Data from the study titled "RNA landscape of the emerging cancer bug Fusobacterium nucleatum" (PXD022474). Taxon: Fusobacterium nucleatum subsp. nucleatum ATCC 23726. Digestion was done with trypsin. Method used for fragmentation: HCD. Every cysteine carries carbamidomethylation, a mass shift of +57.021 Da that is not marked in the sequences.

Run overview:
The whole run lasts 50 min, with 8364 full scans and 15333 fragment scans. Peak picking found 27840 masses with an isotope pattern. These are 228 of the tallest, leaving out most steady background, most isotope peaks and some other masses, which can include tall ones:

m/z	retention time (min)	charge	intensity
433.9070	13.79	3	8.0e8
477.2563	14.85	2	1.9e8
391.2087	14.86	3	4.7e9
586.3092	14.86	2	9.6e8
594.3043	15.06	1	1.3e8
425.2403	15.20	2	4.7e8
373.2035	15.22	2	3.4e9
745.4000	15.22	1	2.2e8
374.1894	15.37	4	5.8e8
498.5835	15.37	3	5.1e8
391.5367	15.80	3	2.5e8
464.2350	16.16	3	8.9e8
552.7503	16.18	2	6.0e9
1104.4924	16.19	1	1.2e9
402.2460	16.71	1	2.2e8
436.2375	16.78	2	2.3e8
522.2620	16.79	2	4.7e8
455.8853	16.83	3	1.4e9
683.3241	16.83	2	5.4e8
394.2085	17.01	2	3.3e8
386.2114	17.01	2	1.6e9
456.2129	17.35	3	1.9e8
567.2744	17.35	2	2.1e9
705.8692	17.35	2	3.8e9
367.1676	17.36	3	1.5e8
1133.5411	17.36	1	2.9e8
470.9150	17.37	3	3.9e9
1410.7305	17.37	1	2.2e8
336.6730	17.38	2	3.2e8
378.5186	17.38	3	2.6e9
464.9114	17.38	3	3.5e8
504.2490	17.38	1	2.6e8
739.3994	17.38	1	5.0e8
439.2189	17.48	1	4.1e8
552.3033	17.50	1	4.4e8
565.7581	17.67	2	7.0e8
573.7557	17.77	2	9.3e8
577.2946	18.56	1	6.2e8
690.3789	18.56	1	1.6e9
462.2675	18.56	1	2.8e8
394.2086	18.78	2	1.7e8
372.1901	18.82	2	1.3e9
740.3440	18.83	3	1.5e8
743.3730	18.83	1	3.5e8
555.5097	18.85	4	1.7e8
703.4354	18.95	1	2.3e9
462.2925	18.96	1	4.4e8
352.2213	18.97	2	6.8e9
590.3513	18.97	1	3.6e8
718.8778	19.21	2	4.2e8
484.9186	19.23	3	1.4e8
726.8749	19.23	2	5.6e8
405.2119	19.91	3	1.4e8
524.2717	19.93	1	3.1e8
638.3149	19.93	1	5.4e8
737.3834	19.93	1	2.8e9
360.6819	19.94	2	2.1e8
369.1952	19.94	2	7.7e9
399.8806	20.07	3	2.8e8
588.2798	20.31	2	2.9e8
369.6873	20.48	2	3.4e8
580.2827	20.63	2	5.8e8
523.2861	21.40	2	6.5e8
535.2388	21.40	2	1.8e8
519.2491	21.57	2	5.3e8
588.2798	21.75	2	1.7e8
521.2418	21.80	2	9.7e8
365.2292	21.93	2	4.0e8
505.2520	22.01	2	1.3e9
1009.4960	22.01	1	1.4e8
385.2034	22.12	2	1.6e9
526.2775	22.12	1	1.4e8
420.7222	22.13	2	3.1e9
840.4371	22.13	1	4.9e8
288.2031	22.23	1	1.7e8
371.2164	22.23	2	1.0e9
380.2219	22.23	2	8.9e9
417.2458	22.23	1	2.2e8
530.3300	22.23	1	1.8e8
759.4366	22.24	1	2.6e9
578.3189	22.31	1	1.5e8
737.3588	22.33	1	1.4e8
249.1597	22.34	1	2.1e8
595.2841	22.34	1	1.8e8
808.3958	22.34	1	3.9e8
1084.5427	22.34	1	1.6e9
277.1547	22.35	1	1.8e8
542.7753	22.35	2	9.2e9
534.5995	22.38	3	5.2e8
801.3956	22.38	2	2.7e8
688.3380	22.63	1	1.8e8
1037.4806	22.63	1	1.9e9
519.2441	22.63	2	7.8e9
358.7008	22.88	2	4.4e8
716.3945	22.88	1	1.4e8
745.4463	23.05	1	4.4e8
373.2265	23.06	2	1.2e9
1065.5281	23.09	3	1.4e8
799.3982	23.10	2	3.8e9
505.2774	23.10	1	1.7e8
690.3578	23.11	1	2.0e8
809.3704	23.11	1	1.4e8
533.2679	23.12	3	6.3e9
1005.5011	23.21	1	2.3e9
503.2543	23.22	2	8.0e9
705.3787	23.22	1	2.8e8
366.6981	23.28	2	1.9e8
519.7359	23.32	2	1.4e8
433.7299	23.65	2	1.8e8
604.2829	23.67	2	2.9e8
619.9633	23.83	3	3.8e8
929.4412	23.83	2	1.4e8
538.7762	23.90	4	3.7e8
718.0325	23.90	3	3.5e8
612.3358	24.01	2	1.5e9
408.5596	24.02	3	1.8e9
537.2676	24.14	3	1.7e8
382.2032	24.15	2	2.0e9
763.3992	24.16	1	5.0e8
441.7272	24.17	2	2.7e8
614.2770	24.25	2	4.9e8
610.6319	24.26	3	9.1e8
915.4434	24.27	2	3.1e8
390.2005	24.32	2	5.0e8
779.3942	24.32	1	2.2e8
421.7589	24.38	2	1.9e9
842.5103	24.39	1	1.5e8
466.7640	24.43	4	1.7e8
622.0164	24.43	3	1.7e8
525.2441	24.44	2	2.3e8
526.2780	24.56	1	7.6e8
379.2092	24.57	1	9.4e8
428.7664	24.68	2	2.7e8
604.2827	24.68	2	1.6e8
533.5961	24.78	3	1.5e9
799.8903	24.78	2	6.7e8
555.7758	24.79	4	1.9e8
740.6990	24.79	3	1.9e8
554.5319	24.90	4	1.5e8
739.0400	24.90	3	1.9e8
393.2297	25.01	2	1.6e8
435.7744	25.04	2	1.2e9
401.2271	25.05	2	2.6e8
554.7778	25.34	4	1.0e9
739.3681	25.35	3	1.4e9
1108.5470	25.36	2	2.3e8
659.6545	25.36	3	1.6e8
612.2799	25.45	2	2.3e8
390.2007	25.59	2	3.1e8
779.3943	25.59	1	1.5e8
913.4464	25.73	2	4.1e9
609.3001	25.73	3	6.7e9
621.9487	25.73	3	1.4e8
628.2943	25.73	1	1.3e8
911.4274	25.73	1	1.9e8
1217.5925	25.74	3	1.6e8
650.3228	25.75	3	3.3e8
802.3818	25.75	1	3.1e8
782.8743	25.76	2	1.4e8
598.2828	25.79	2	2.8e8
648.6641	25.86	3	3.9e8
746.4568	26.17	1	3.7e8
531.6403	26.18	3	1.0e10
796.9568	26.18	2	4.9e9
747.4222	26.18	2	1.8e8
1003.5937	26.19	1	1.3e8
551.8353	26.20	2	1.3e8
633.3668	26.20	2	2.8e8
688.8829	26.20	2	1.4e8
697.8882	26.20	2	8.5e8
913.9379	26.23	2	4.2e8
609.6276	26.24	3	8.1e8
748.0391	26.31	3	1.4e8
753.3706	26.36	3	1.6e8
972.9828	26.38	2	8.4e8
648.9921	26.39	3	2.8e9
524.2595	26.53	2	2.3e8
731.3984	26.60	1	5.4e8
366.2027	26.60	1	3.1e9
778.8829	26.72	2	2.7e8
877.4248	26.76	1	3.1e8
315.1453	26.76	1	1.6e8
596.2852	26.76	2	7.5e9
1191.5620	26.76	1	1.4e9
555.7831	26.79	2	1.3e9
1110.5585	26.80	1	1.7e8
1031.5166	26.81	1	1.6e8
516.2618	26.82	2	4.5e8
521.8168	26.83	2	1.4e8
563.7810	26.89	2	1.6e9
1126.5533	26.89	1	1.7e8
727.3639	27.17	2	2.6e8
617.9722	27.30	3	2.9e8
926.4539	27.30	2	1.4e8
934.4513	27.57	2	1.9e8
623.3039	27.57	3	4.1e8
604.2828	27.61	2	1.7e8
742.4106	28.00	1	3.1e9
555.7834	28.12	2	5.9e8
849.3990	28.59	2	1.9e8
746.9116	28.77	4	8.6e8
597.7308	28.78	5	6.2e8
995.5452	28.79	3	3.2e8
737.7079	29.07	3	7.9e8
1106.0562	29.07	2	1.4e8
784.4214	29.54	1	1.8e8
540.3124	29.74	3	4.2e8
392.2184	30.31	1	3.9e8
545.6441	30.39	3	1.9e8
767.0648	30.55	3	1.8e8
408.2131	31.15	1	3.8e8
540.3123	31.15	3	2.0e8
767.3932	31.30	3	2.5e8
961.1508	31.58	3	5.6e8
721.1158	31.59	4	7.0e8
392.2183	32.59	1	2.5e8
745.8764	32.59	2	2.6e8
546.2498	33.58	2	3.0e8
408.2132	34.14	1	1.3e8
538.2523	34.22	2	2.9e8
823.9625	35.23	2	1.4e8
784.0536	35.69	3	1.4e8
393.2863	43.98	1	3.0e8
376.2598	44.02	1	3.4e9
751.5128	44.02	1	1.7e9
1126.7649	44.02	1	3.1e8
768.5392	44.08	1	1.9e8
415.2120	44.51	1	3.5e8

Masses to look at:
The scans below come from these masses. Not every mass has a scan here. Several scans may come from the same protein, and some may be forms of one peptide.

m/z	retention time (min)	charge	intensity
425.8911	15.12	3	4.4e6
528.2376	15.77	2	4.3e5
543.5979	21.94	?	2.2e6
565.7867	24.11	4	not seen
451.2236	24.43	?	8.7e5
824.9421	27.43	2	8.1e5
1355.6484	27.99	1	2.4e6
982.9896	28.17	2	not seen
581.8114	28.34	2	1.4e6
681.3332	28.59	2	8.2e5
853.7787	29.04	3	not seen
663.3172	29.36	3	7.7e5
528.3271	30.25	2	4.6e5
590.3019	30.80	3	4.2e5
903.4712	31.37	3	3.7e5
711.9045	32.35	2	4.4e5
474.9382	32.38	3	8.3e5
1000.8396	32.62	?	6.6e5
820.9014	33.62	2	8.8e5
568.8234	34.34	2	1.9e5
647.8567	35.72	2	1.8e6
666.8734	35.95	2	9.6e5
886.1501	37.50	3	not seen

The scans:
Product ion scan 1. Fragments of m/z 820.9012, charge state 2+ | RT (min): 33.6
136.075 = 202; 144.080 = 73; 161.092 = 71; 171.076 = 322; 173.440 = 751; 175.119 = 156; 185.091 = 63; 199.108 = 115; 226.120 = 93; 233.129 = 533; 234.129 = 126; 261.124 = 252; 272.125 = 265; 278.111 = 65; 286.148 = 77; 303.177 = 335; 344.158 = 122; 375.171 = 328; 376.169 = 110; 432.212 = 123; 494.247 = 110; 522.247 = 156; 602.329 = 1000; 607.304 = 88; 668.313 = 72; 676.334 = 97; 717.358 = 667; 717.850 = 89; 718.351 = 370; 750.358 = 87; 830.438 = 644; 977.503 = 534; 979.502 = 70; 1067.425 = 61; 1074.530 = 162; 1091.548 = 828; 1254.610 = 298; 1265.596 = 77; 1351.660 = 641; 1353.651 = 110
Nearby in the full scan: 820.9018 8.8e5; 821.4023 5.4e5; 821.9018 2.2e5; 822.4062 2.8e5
What each peak is: 175.119: y(1)+, 303.177: y(2)+, 602.329: y(5)+, 717.358: y(6)+, 830.438: y(7)+, 977.503: y(8)+, 1091.548: y(9)+, 1254.610: y(10)+, 1351.660: y(11)+, 676.334: y(11)++, 286.148: y(2)-NH3+, 1074.530: y(9)-NH3+, 717.850: y(12)-H2O++, 718.351: y(12)-NH3++, 171.076: b(2)-H2O+, 272.125: b(3)-H2O+, 161.092: a(2)+, 199.108: TP internal, 233.129: PY-CO internal, 261.124: PY internal, 278.111: YN internal, 136.075: imm. Y
Peptide call: STTPYNFLDGLEQR
Confidence: almost certain
Source protein: Autotransporter beta-domain protein (HMPREF0397_1159, D5RD74)

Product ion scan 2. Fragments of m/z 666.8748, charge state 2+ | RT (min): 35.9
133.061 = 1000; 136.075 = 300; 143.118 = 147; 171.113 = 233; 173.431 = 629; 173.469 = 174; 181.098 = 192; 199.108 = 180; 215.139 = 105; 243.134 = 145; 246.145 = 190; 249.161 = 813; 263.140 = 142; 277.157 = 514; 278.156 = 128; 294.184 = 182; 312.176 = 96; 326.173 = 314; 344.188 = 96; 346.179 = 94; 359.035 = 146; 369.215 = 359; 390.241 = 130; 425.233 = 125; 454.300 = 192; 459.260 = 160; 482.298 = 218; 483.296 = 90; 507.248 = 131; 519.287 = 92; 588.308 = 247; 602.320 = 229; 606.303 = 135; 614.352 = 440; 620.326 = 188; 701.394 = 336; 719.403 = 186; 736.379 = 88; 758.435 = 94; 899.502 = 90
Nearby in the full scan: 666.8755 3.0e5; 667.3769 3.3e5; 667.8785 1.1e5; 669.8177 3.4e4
What each peak is: 133.061: y(1)+, 246.145: y(2)+, 614.352: y(6)+, 277.157: b(2)+, 390.241: b(3)+, 519.287: b(4)+, 620.326: b(5)+, 719.403: b(6)+, 602.320: b(5)-H2O+, 701.394: b(6)-H2O+, 899.502: b(8)-H2O+, 249.161: a(2)+, 143.118: LG-CO internal, 171.113: LG internal, 181.098: PT-H2O internal, 199.108: PT internal, 215.139: TL internal, 243.134: IE internal, 369.215: PTLG internal, 482.298: PTLGI internal, 136.075: imm. Y
Peptide call: YIIETVPTLGIN
Confidence: almost certain
Source protein: Recombinase RecA (HMPREF0397_1072, D5RCY7)

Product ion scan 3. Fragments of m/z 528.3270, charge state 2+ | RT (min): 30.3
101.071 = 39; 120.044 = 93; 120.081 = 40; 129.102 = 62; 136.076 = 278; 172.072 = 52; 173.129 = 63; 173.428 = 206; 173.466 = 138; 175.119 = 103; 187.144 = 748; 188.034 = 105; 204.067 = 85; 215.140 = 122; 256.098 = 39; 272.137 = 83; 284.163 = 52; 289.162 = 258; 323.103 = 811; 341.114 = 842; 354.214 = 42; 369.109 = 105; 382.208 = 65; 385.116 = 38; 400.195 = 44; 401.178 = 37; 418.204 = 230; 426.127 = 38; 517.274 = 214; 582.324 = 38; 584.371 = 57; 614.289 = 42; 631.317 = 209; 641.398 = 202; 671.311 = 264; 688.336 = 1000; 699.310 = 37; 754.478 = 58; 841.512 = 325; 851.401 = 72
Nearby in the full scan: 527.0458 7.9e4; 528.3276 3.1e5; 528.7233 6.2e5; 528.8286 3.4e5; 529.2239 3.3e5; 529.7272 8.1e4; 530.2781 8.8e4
What each peak is: 584.371: y(5)+, 641.398: y(6)+, 754.478: y(7)+, 841.512: y(8)+, 215.140: b(2)+, 129.102: y(1)-H2O+, 284.163: b(3)-H2O+, 187.144: a(2)+, 382.208: IGPN internal
Peptide call: TISIGPNILK
Confidence: highly likely
Source protein: Autotransporter beta-domain protein (HMPREF0397_1159, D5RD74)

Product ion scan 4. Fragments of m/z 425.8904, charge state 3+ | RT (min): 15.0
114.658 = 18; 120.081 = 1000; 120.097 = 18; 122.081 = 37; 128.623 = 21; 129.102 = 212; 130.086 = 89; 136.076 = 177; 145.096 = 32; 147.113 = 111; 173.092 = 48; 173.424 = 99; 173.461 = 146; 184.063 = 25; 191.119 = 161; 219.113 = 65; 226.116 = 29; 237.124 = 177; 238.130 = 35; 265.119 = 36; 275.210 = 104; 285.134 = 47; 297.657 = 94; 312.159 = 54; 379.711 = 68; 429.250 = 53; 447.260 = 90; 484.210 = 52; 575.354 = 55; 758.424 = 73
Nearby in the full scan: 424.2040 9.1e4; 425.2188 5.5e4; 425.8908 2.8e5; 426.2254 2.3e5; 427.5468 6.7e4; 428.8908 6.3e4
What each peak is: none made
Peptide call: unidentified

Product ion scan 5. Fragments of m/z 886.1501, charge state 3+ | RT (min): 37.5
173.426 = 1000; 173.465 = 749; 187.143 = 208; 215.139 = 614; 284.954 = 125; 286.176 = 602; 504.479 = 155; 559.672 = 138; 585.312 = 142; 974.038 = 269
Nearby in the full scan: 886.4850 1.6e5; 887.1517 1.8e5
What each peak is: 187.143: y(3)++, 974.038: y(16)++, 215.139: b(2)+, 286.176: b(3)+
Peptide call: TLAIPVDPELTEEEKEYIVNILK
Confidence: about even
Source protein: DegT/DnrJ/EryC1/StrS aminotransferase family protein (degT, D5RFH1), if the peptide is right

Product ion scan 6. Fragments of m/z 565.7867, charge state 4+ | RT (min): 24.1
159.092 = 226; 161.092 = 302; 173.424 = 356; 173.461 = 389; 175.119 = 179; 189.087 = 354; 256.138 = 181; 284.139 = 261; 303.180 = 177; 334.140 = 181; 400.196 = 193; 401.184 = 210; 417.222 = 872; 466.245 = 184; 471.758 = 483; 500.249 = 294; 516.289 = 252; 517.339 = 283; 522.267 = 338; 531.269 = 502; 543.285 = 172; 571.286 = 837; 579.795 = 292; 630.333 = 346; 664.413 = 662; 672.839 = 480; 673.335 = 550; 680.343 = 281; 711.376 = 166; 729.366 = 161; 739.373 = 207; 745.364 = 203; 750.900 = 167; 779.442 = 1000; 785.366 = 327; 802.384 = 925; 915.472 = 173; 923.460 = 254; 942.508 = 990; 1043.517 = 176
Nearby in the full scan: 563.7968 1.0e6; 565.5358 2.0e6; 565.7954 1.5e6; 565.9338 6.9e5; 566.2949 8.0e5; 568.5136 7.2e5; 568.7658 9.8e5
What each peak is: none made
Peptide call: unassigned

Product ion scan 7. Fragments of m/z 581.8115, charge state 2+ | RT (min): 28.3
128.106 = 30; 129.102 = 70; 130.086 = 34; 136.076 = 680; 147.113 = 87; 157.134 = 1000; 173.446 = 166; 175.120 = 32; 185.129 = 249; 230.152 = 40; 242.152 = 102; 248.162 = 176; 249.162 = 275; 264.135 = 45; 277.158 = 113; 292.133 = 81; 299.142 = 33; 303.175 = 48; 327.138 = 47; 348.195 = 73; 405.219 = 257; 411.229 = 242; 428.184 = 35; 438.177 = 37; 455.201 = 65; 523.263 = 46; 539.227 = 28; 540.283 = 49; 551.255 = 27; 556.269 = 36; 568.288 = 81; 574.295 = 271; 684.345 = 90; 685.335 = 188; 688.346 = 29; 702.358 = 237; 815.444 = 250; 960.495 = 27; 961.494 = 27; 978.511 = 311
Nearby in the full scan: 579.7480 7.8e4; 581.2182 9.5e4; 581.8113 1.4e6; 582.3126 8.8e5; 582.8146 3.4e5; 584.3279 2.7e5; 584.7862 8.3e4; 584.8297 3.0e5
What each peak is: 147.113: y(1)+, 248.162: y(2)+, 411.229: y(3)+, 574.295: y(4)+, 702.358: y(5)+, 815.444: y(6)+, 978.511: y(7)+, 185.129: b(2)+, 348.195: b(3)+, 129.102: y(1)-H2O+, 130.086: y(1)-NH3+, 230.152: y(2)-H2O+, 556.269: y(4)-H2O+, 684.345: y(5)-H2O+, 685.335: y(5)-NH3+, 960.495: y(7)-H2O+, 961.494: y(7)-NH3+, 157.134: a(2)+, 242.152: LQ internal, 249.162: IY-CO internal, 264.135: QY-CO internal, 277.158: IY internal, 292.133: QY internal, 299.142: YY-CO internal, 327.138: YY internal, 405.219: YLQ internal, 428.184: YYT internal, 455.201: QYY internal, 568.288: YLQY internal, 136.076: imm. Y
Peptide call: AIYLQYYTK
Confidence: almost certain
Source protein: N-acetyl sugar amidotransferase (HMPREF0397_1941, D5RFF6)

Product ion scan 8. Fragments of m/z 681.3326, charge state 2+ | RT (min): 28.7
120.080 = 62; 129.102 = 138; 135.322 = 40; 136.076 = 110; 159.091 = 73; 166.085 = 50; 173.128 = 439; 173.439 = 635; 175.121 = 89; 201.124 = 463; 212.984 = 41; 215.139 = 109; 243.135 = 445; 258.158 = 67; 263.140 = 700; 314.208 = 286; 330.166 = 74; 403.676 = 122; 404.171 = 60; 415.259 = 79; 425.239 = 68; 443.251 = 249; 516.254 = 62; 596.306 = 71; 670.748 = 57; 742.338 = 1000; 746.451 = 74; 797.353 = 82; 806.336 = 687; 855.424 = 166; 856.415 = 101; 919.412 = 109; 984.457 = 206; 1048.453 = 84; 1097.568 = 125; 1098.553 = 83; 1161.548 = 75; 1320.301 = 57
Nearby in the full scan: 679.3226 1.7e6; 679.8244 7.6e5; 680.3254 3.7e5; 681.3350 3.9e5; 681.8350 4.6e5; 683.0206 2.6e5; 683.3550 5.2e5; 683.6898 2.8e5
What each peak is: 175.121: y(1)+, 806.336: y(6)+, 403.676: y(6)++, 919.412: y(7)+, 1161.548: y(9)+, 201.124: b(2)+, 314.208: b(3)+, 443.251: b(4)+, 258.158: y(2)-CH4SO+, 742.338: y(6)-CH4SO+, 855.424: y(7)-CH4SO+, 425.239: b(4)-H2O+, 173.128: a(2)+, 415.259: a(4)+
Peptide call: SILEIPEEEM[Oxidation]R
Confidence: almost certain
Source protein: ABC transporter, ATP-binding protein (oppD2, D5RBV0)

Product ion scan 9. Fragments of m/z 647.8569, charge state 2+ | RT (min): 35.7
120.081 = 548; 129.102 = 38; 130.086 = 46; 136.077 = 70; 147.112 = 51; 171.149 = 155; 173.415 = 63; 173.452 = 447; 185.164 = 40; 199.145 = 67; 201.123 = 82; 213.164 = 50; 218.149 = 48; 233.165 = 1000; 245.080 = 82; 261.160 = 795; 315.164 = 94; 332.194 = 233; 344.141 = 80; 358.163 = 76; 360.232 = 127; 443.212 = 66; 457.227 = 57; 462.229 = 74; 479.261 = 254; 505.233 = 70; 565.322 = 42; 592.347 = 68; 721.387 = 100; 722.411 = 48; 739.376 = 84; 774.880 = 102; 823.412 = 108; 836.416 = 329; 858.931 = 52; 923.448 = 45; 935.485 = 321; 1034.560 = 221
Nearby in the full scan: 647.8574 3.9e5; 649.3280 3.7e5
What each peak is: 147.112: y(1)+, 218.149: y(2)+, 332.194: y(3)+, 479.261: y(4)+, 592.347: y(5)+, 721.387: y(6)+, 836.416: y(7)+, 935.485: y(8)+, 1034.560: y(9)+, 261.160: b(2)+, 360.232: b(3)+, 129.102: y(1)-H2O+, 130.086: y(1)-NH3+, 201.123: y(2)-NH3+, 315.164: y(3)-NH3+, 462.229: y(4)-NH3+, 565.322: y(10)-H2O++, 233.165: a(2)+, 171.149: VV-CO internal, 199.145: VV internal, 358.163: DEI internal, 443.212: VVDE internal, 457.227: VDEI internal, 505.233: DEIF internal, 120.081: imm. F
Peptide call: FLVVDEIFNAK
Confidence: almost certain
Source protein: Autotransporter beta-domain protein (HMPREF0397_1159, D5RD74)

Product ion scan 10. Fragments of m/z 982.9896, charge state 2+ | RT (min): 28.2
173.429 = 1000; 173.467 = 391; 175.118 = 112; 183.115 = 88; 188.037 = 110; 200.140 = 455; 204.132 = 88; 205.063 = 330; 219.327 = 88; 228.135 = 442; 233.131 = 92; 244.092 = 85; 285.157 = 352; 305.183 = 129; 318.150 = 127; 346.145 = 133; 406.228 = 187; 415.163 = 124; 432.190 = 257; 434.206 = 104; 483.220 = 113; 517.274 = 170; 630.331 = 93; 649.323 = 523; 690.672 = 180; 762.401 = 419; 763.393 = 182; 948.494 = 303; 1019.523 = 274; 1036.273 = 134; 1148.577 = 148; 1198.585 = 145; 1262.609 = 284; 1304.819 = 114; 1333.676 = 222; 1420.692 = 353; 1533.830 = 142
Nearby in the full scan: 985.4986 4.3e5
What each peak is: 204.132: y(2)+, 305.183: y(3)+, 406.228: y(4)+, 649.323: y(6)+, 762.401: y(7)+, 948.494: y(9)+, 1019.523: y(10)+, 1148.577: y(11)+, 1262.609: y(12)+, 1333.676: y(13)+, 1420.692: y(14)+, 228.135: b(2)+, 285.157: b(3)+, 432.190: b(4)+, 415.163: b(4)-NH3+, 200.140: a(2)+, 205.063: GM[Oxidation] internal, 244.092: NE internal, 318.150: IGM[Oxidation] internal
Peptide call: NIGM[Oxidation]LSANEASVINETTGK
Confidence: highly likely
Source protein: Autotransporter beta-domain protein (HMPREF0397_1159, D5RD74)

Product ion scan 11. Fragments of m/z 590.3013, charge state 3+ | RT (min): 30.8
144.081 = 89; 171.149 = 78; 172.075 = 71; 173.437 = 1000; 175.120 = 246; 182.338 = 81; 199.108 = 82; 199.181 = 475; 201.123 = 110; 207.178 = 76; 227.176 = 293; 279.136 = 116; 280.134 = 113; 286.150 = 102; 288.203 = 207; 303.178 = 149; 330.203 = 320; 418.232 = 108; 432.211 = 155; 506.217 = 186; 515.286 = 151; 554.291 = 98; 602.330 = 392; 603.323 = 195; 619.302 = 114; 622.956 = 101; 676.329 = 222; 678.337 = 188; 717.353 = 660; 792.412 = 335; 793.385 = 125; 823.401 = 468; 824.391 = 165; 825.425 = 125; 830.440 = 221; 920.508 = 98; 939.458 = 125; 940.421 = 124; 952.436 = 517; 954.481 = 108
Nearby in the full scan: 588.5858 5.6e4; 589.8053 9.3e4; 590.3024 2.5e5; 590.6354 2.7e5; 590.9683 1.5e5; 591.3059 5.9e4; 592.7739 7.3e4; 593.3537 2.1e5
Compared with scan 1, the neutral mass is about 128.09 Da heavier. Shared peaks include that scan's y(1)+, y(2)+, y(5)+, y(6)+, y(7)+ and y(11)++.
What each peak is: 175.120: y(1)+, 303.178: y(2)+, 602.330: y(5)+, 717.353: y(6)+, 830.440: y(7)+, 676.329: y(11)++, 418.232: b(4)+, 515.286: b(5)+, 678.337: b(6)+, 939.458: b(8)+, 286.150: y(2)-NH3+, 619.302: y(10)-NH3++, 199.108: b(2)-NH3+
Peptide call: KSTTPYNFLDGLEQR
Confidence: almost certain
Source protein: Autotransporter beta-domain protein (HMPREF0397_1159, D5RD74)

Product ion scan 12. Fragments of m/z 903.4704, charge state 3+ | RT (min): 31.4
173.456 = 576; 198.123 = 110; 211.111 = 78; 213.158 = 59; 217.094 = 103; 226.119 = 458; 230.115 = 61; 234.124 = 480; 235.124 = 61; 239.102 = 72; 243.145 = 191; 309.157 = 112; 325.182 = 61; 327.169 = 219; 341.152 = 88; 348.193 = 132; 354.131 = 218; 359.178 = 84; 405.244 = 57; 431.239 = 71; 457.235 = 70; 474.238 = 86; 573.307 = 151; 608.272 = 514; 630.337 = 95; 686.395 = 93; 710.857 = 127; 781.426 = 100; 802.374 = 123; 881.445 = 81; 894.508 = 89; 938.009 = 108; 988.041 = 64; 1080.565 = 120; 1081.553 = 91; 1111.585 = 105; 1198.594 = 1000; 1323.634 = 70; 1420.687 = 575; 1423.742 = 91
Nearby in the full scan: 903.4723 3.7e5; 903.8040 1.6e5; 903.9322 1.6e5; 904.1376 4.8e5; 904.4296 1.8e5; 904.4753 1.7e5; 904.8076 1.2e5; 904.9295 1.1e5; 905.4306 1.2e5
What each peak is: 781.426: y(7)+, 894.508: y(8)+, 1080.565: y(10)+, 1323.634: y(13)+, 1420.687: y(14)+, 710.857: y(14)++, 881.445: y(17)++, 938.009: y(18)++, 1111.585: y(21)++, 359.178: b(3)+, 234.124: a(2)+, 226.119: PGA internal, 309.157: PQT-H2O internal, 327.169: PQT internal, 348.193: TFV internal, 474.238: FPQT internal, 573.307: PQTFV internal, 686.395: PQTFVI internal
Peptide call: NFPQTFVIVNKPGADGEIGYTELAK
Confidence: highly likely
Source protein: Recombinase RecA (HMPREF0397_1072, D5RCY7)

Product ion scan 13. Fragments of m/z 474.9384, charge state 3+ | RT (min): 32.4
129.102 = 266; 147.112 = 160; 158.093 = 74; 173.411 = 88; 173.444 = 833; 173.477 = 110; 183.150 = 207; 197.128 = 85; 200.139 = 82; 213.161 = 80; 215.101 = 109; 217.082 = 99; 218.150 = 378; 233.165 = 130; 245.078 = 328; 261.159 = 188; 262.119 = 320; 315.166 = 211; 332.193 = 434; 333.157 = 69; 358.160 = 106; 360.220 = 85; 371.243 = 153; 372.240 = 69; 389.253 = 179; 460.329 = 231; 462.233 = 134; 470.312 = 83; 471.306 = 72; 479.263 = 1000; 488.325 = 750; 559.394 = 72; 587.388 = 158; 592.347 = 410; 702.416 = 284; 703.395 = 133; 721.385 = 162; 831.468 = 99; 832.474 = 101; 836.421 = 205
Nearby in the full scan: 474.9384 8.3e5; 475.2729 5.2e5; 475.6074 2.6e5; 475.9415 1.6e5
Relative to scan 9, this peptide measures about 128.09 Da heavier. Recurring here: that scan's y(1)+, y(2)+, y(3)+, y(4)+, y(5)+, y(6)+ and y(7)+. Shifted by that mass: scan 9's b(2)+ to 389.253 (b(3)+ here), b(3)+ to 488.325 (b(4)+ here).
What each peak is: 147.112: y(1)+, 218.150: y(2)+, 332.193: y(3)+, 479.263: y(4)+, 592.347: y(5)+, 721.385: y(6)+, 836.421: y(7)+, 389.253: b(3)+, 488.325: b(4)+, 587.388: b(5)+, 702.416: b(6)+, 831.468: b(7)+, 129.102: y(1)-H2O+, 200.139: y(2)-H2O+, 315.166: y(3)-NH3+, 462.233: y(4)-NH3+, 371.243: b(3)-H2O+, 470.312: b(4)-H2O+, 471.306: b(4)-NH3+, 460.329: a(4)+, 559.394: a(5)+, 213.161: LV internal, 215.101: VD internal, 217.082: DE-CO internal, 233.165: FL-CO internal, 245.078: DE internal, 261.159: FL internal, 262.119: FN internal, 333.157: FNA internal, 358.160: DEI internal, 832.474: b(7)+ isotope
Peptide call: KFLVVDEIFNAK
Confidence: almost certain
Source protein: Autotransporter beta-domain protein (HMPREF0397_1159, D5RD74)

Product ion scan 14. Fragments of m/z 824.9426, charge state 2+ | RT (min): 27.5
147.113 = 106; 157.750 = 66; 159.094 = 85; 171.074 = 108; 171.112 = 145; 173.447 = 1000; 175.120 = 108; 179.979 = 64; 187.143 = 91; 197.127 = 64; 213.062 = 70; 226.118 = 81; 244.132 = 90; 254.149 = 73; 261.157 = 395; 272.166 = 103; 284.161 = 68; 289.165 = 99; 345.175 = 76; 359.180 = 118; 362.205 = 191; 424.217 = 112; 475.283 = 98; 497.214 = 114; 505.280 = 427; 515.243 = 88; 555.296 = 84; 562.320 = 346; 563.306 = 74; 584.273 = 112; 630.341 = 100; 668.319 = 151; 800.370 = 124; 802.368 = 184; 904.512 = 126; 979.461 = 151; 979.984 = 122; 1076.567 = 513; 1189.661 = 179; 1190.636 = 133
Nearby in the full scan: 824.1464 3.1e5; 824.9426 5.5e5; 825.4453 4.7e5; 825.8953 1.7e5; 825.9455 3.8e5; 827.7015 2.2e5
What each peak is: 147.113: y(1)+, 261.157: y(2)+, 362.205: y(3)+, 475.283: y(4)+, 562.320: y(5)+, 904.512: y(8)+, 1076.567: y(10)+, 1189.661: y(11)+, 171.112: b(2)+, 272.166: b(3)+, 630.341: b(7)+, 244.132: y(2)-NH3+, 345.175: y(3)-NH3+, 254.149: b(3)-H2O+
Peptide call: LGTSTLGDQTISLTNK
Confidence: almost certain
Source protein: Autotransporter beta-domain protein (HMPREF0397_1159, D5RD74)

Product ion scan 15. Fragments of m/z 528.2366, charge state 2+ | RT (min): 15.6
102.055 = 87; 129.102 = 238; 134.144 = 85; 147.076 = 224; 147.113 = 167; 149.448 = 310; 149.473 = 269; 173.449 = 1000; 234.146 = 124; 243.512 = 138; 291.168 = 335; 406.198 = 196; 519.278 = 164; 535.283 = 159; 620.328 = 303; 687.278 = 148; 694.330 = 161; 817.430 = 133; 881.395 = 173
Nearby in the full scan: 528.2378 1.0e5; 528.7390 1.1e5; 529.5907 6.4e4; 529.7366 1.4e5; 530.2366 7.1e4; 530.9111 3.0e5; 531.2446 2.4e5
What each peak is: 147.113: y(1)+, 291.168: y(3)+, 406.198: y(4)+, 519.278: y(5)+, 620.328: y(6)+, 881.395: y(8)+, 129.102: y(1)-H2O+, 147.076: a(2)+
Peptide call: SSNM[Oxidation]TLDSGK
Confidence: almost certain
Source protein: Autotransporter beta-domain protein (HMPREF0397_1159, D5RD74)

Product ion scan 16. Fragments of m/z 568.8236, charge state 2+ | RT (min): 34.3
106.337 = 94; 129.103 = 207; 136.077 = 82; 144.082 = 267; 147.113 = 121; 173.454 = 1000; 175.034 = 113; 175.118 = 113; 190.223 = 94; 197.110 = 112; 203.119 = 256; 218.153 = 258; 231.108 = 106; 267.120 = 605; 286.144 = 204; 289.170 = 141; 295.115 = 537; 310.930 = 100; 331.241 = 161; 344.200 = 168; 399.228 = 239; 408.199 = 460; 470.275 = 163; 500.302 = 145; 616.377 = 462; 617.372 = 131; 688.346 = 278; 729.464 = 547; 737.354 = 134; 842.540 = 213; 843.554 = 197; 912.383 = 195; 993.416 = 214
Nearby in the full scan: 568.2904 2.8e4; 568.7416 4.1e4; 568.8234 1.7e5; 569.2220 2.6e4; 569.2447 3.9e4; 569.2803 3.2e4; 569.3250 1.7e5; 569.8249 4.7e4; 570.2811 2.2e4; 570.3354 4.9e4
What each peak is: 147.113: y(1)+, 218.153: y(2)+, 331.241: y(3)+, 616.377: y(6)+, 729.464: y(7)+, 842.540: y(8)+, 295.115: b(2)+, 408.199: b(3)+, 129.103: y(1)-H2O+, 344.200: b(3)-CH4SO+, 267.120: a(2)+, 286.144: GID internal, 399.228: LGID internal
Peptide call: M[Oxidation]FLLGIDIAK
Confidence: almost certain
Source protein: Transposase (HMPREF0397_0023, D5R9Y8)

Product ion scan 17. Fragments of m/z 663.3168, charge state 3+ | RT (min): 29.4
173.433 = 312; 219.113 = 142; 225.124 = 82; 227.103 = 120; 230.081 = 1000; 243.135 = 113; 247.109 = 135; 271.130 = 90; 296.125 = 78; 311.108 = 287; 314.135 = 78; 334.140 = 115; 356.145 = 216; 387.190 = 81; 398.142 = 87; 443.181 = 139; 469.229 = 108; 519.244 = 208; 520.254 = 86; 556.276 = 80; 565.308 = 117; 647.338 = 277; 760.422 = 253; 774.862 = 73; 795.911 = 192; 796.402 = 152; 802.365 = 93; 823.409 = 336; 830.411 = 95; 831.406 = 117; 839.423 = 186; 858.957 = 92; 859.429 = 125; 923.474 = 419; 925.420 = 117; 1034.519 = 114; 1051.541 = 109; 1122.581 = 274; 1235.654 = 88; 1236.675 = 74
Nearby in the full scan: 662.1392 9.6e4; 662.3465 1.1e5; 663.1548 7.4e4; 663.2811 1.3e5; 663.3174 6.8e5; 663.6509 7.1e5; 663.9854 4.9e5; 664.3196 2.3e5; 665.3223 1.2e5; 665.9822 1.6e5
What each peak is: 519.244: y(4)+, 647.338: y(5)+, 760.422: y(6)+, 923.474: y(7)+, 1051.541: y(8)+, 1122.581: y(9)+, 1235.654: y(10)+, 795.911: y(13)++, 839.423: y(14)++, 311.108: b(2)+, 398.142: b(3)+, 387.190: y(3)-NH3+, 1034.519: y(8)-NH3+, 830.411: y(14)-H2O++, 247.109: b(2)-CH4SO+, 334.140: b(3)-CH4SO+, 802.365: b(7)-CH4SO+, 296.125: SPE-H2O internal, 314.135: SPE internal, 356.145: PEE internal, 443.181: SPEE internal, 469.229: PEEL internal
Peptide call: YM[Oxidation]SPEELAQYIKDQEK
Confidence: almost certain
Source protein: Recombinase RecA (HMPREF0397_1072, D5RCY7)

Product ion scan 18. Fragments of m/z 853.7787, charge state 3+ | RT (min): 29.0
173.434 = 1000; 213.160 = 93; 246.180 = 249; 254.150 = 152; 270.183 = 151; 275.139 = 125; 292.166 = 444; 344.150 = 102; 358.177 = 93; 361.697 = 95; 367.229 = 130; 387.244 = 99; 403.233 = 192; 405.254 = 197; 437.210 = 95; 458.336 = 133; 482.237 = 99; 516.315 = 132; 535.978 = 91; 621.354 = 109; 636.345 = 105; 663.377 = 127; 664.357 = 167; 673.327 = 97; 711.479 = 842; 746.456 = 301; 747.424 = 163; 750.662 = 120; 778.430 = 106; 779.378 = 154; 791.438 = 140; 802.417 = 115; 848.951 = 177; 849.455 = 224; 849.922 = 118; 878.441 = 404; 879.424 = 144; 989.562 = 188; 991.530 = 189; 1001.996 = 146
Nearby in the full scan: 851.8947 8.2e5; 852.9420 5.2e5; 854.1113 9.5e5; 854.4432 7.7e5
What each peak is: 246.180: y(2)+, 458.336: y(4)+, 711.479: y(7)+, 989.562: y(9)+, 848.951: y(15)++, 292.166: b(2)+, 405.254: b(3)+, 791.438: y(14)-H2O++, 275.139: b(2)-NH3+, 387.244: b(3)-H2O+, 254.150: PGV internal, 270.183: GVL internal, 849.455: y(15)++ isotope
Peptide call: YKIDDVEPIM[Oxidation]NHVYDPGVLVVK
Confidence: highly likely
Source protein: Recombinase RecA (HMPREF0397_1072, D5RCY7)

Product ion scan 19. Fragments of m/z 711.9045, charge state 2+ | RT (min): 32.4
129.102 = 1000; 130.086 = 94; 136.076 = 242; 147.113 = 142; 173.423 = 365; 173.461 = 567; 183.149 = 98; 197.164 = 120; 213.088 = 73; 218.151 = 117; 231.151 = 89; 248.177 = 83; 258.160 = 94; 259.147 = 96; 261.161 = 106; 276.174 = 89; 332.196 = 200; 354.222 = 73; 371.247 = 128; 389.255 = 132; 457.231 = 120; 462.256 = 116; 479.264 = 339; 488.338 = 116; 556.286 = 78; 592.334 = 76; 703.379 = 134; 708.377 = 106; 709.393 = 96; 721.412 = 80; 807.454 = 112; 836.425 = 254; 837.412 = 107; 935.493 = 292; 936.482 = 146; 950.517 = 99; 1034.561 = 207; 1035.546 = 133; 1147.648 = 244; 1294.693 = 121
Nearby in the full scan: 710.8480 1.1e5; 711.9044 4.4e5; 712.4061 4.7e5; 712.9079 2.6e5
Same neutral mass as scan 13, in a different charge state and at about the same time. The peaks in common include that scan's b(3)+, y(1)+, y(2)+, y(3)+, y(4)+ and y(7)+.
What each peak is: 147.113: y(1)+, 218.151: y(2)+, 332.196: y(3)+, 479.264: y(4)+, 836.425: y(7)+, 935.493: y(8)+, 1034.561: y(9)+, 1147.648: y(10)+, 1294.693: y(11)+, 276.174: b(2)+, 389.255: b(3)+, 129.102: y(1)-H2O+, 130.086: y(1)-NH3+, 703.379: y(6)-H2O+, 258.160: b(2)-H2O+, 259.147: b(2)-NH3+, 371.247: b(3)-H2O+, 248.177: a(2)+, 261.161: FL internal, 457.231: VDEI internal
Peptide call: KFLVVDEIFNAK
Confidence: almost certain
Source protein: Autotransporter beta-domain protein (HMPREF0397_1159, D5RD74)

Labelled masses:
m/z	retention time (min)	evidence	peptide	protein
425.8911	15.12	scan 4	unassigned	-
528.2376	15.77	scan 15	SSNM[Oxidation]TLDSGK	Autotransporter beta-domain protein (D5RD74)
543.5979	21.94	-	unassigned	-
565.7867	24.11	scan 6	unassigned	-
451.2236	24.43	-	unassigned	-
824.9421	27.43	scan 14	LGTSTLGDQTISLTNK	Autotransporter beta-domain protein (D5RD74)
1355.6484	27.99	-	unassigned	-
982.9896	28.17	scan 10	NIGM[Oxidation]LSANEASVINETTGK	Autotransporter beta-domain protein (D5RD74)
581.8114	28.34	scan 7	AIYLQYYTK	N-acetyl sugar amidotransferase (D5RFF6)
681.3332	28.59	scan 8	SILEIPEEEM[Oxidation]R	oppD2
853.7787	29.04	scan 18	YKIDDVEPIM[Oxidation]NHVYDPGVLVVK	Recombinase RecA (D5RCY7)
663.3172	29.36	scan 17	YM[Oxidation]SPEELAQYIKDQEK	Recombinase RecA (D5RCY7)
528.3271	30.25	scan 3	TISIGPNILK	Autotransporter beta-domain protein (D5RD74)
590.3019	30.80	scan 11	KSTTPYNFLDGLEQR	Autotransporter beta-domain protein (D5RD74)
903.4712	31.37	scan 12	NFPQTFVIVNKPGADGEIGYTELAK	Recombinase RecA (D5RCY7)
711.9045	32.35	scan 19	KFLVVDEIFNAK	Autotransporter beta-domain protein (D5RD74)
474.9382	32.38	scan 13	KFLVVDEIFNAK	Autotransporter beta-domain protein (D5RD74)
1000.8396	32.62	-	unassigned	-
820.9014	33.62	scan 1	STTPYNFLDGLEQR	Autotransporter beta-domain protein (D5RD74)
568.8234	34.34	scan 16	M[Oxidation]FLLGIDIAK	Transposase (D5R9Y8)
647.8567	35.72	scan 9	FLVVDEIFNAK	Autotransporter beta-domain protein (D5RD74)
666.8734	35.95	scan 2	YIIETVPTLGIN	Recombinase RecA (D5RCY7)
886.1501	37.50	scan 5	TLAIPVDPELTEEEKEYIVNILK (uncertain)	degT, if the peptide is right

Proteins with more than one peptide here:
- Scans 1, 3, 9, 10, 11, 13, 14, 15 and 19: 8 peptides of Autotransporter beta-domain protein (HMPREF0397_1159, D5RD74). These scans cover residues 671-689, 960-969, 1074-1089, 1911-1920, 1972-1986 and 2162-2173 of its 2336 residues.
- Scans 2, 12, 17 and 18: 4 peptides of Recombinase RecA (HMPREF0397_1072, D5RCY7). These scans cover residues 64-88, 115-136 and 298-325 of its 325 residues.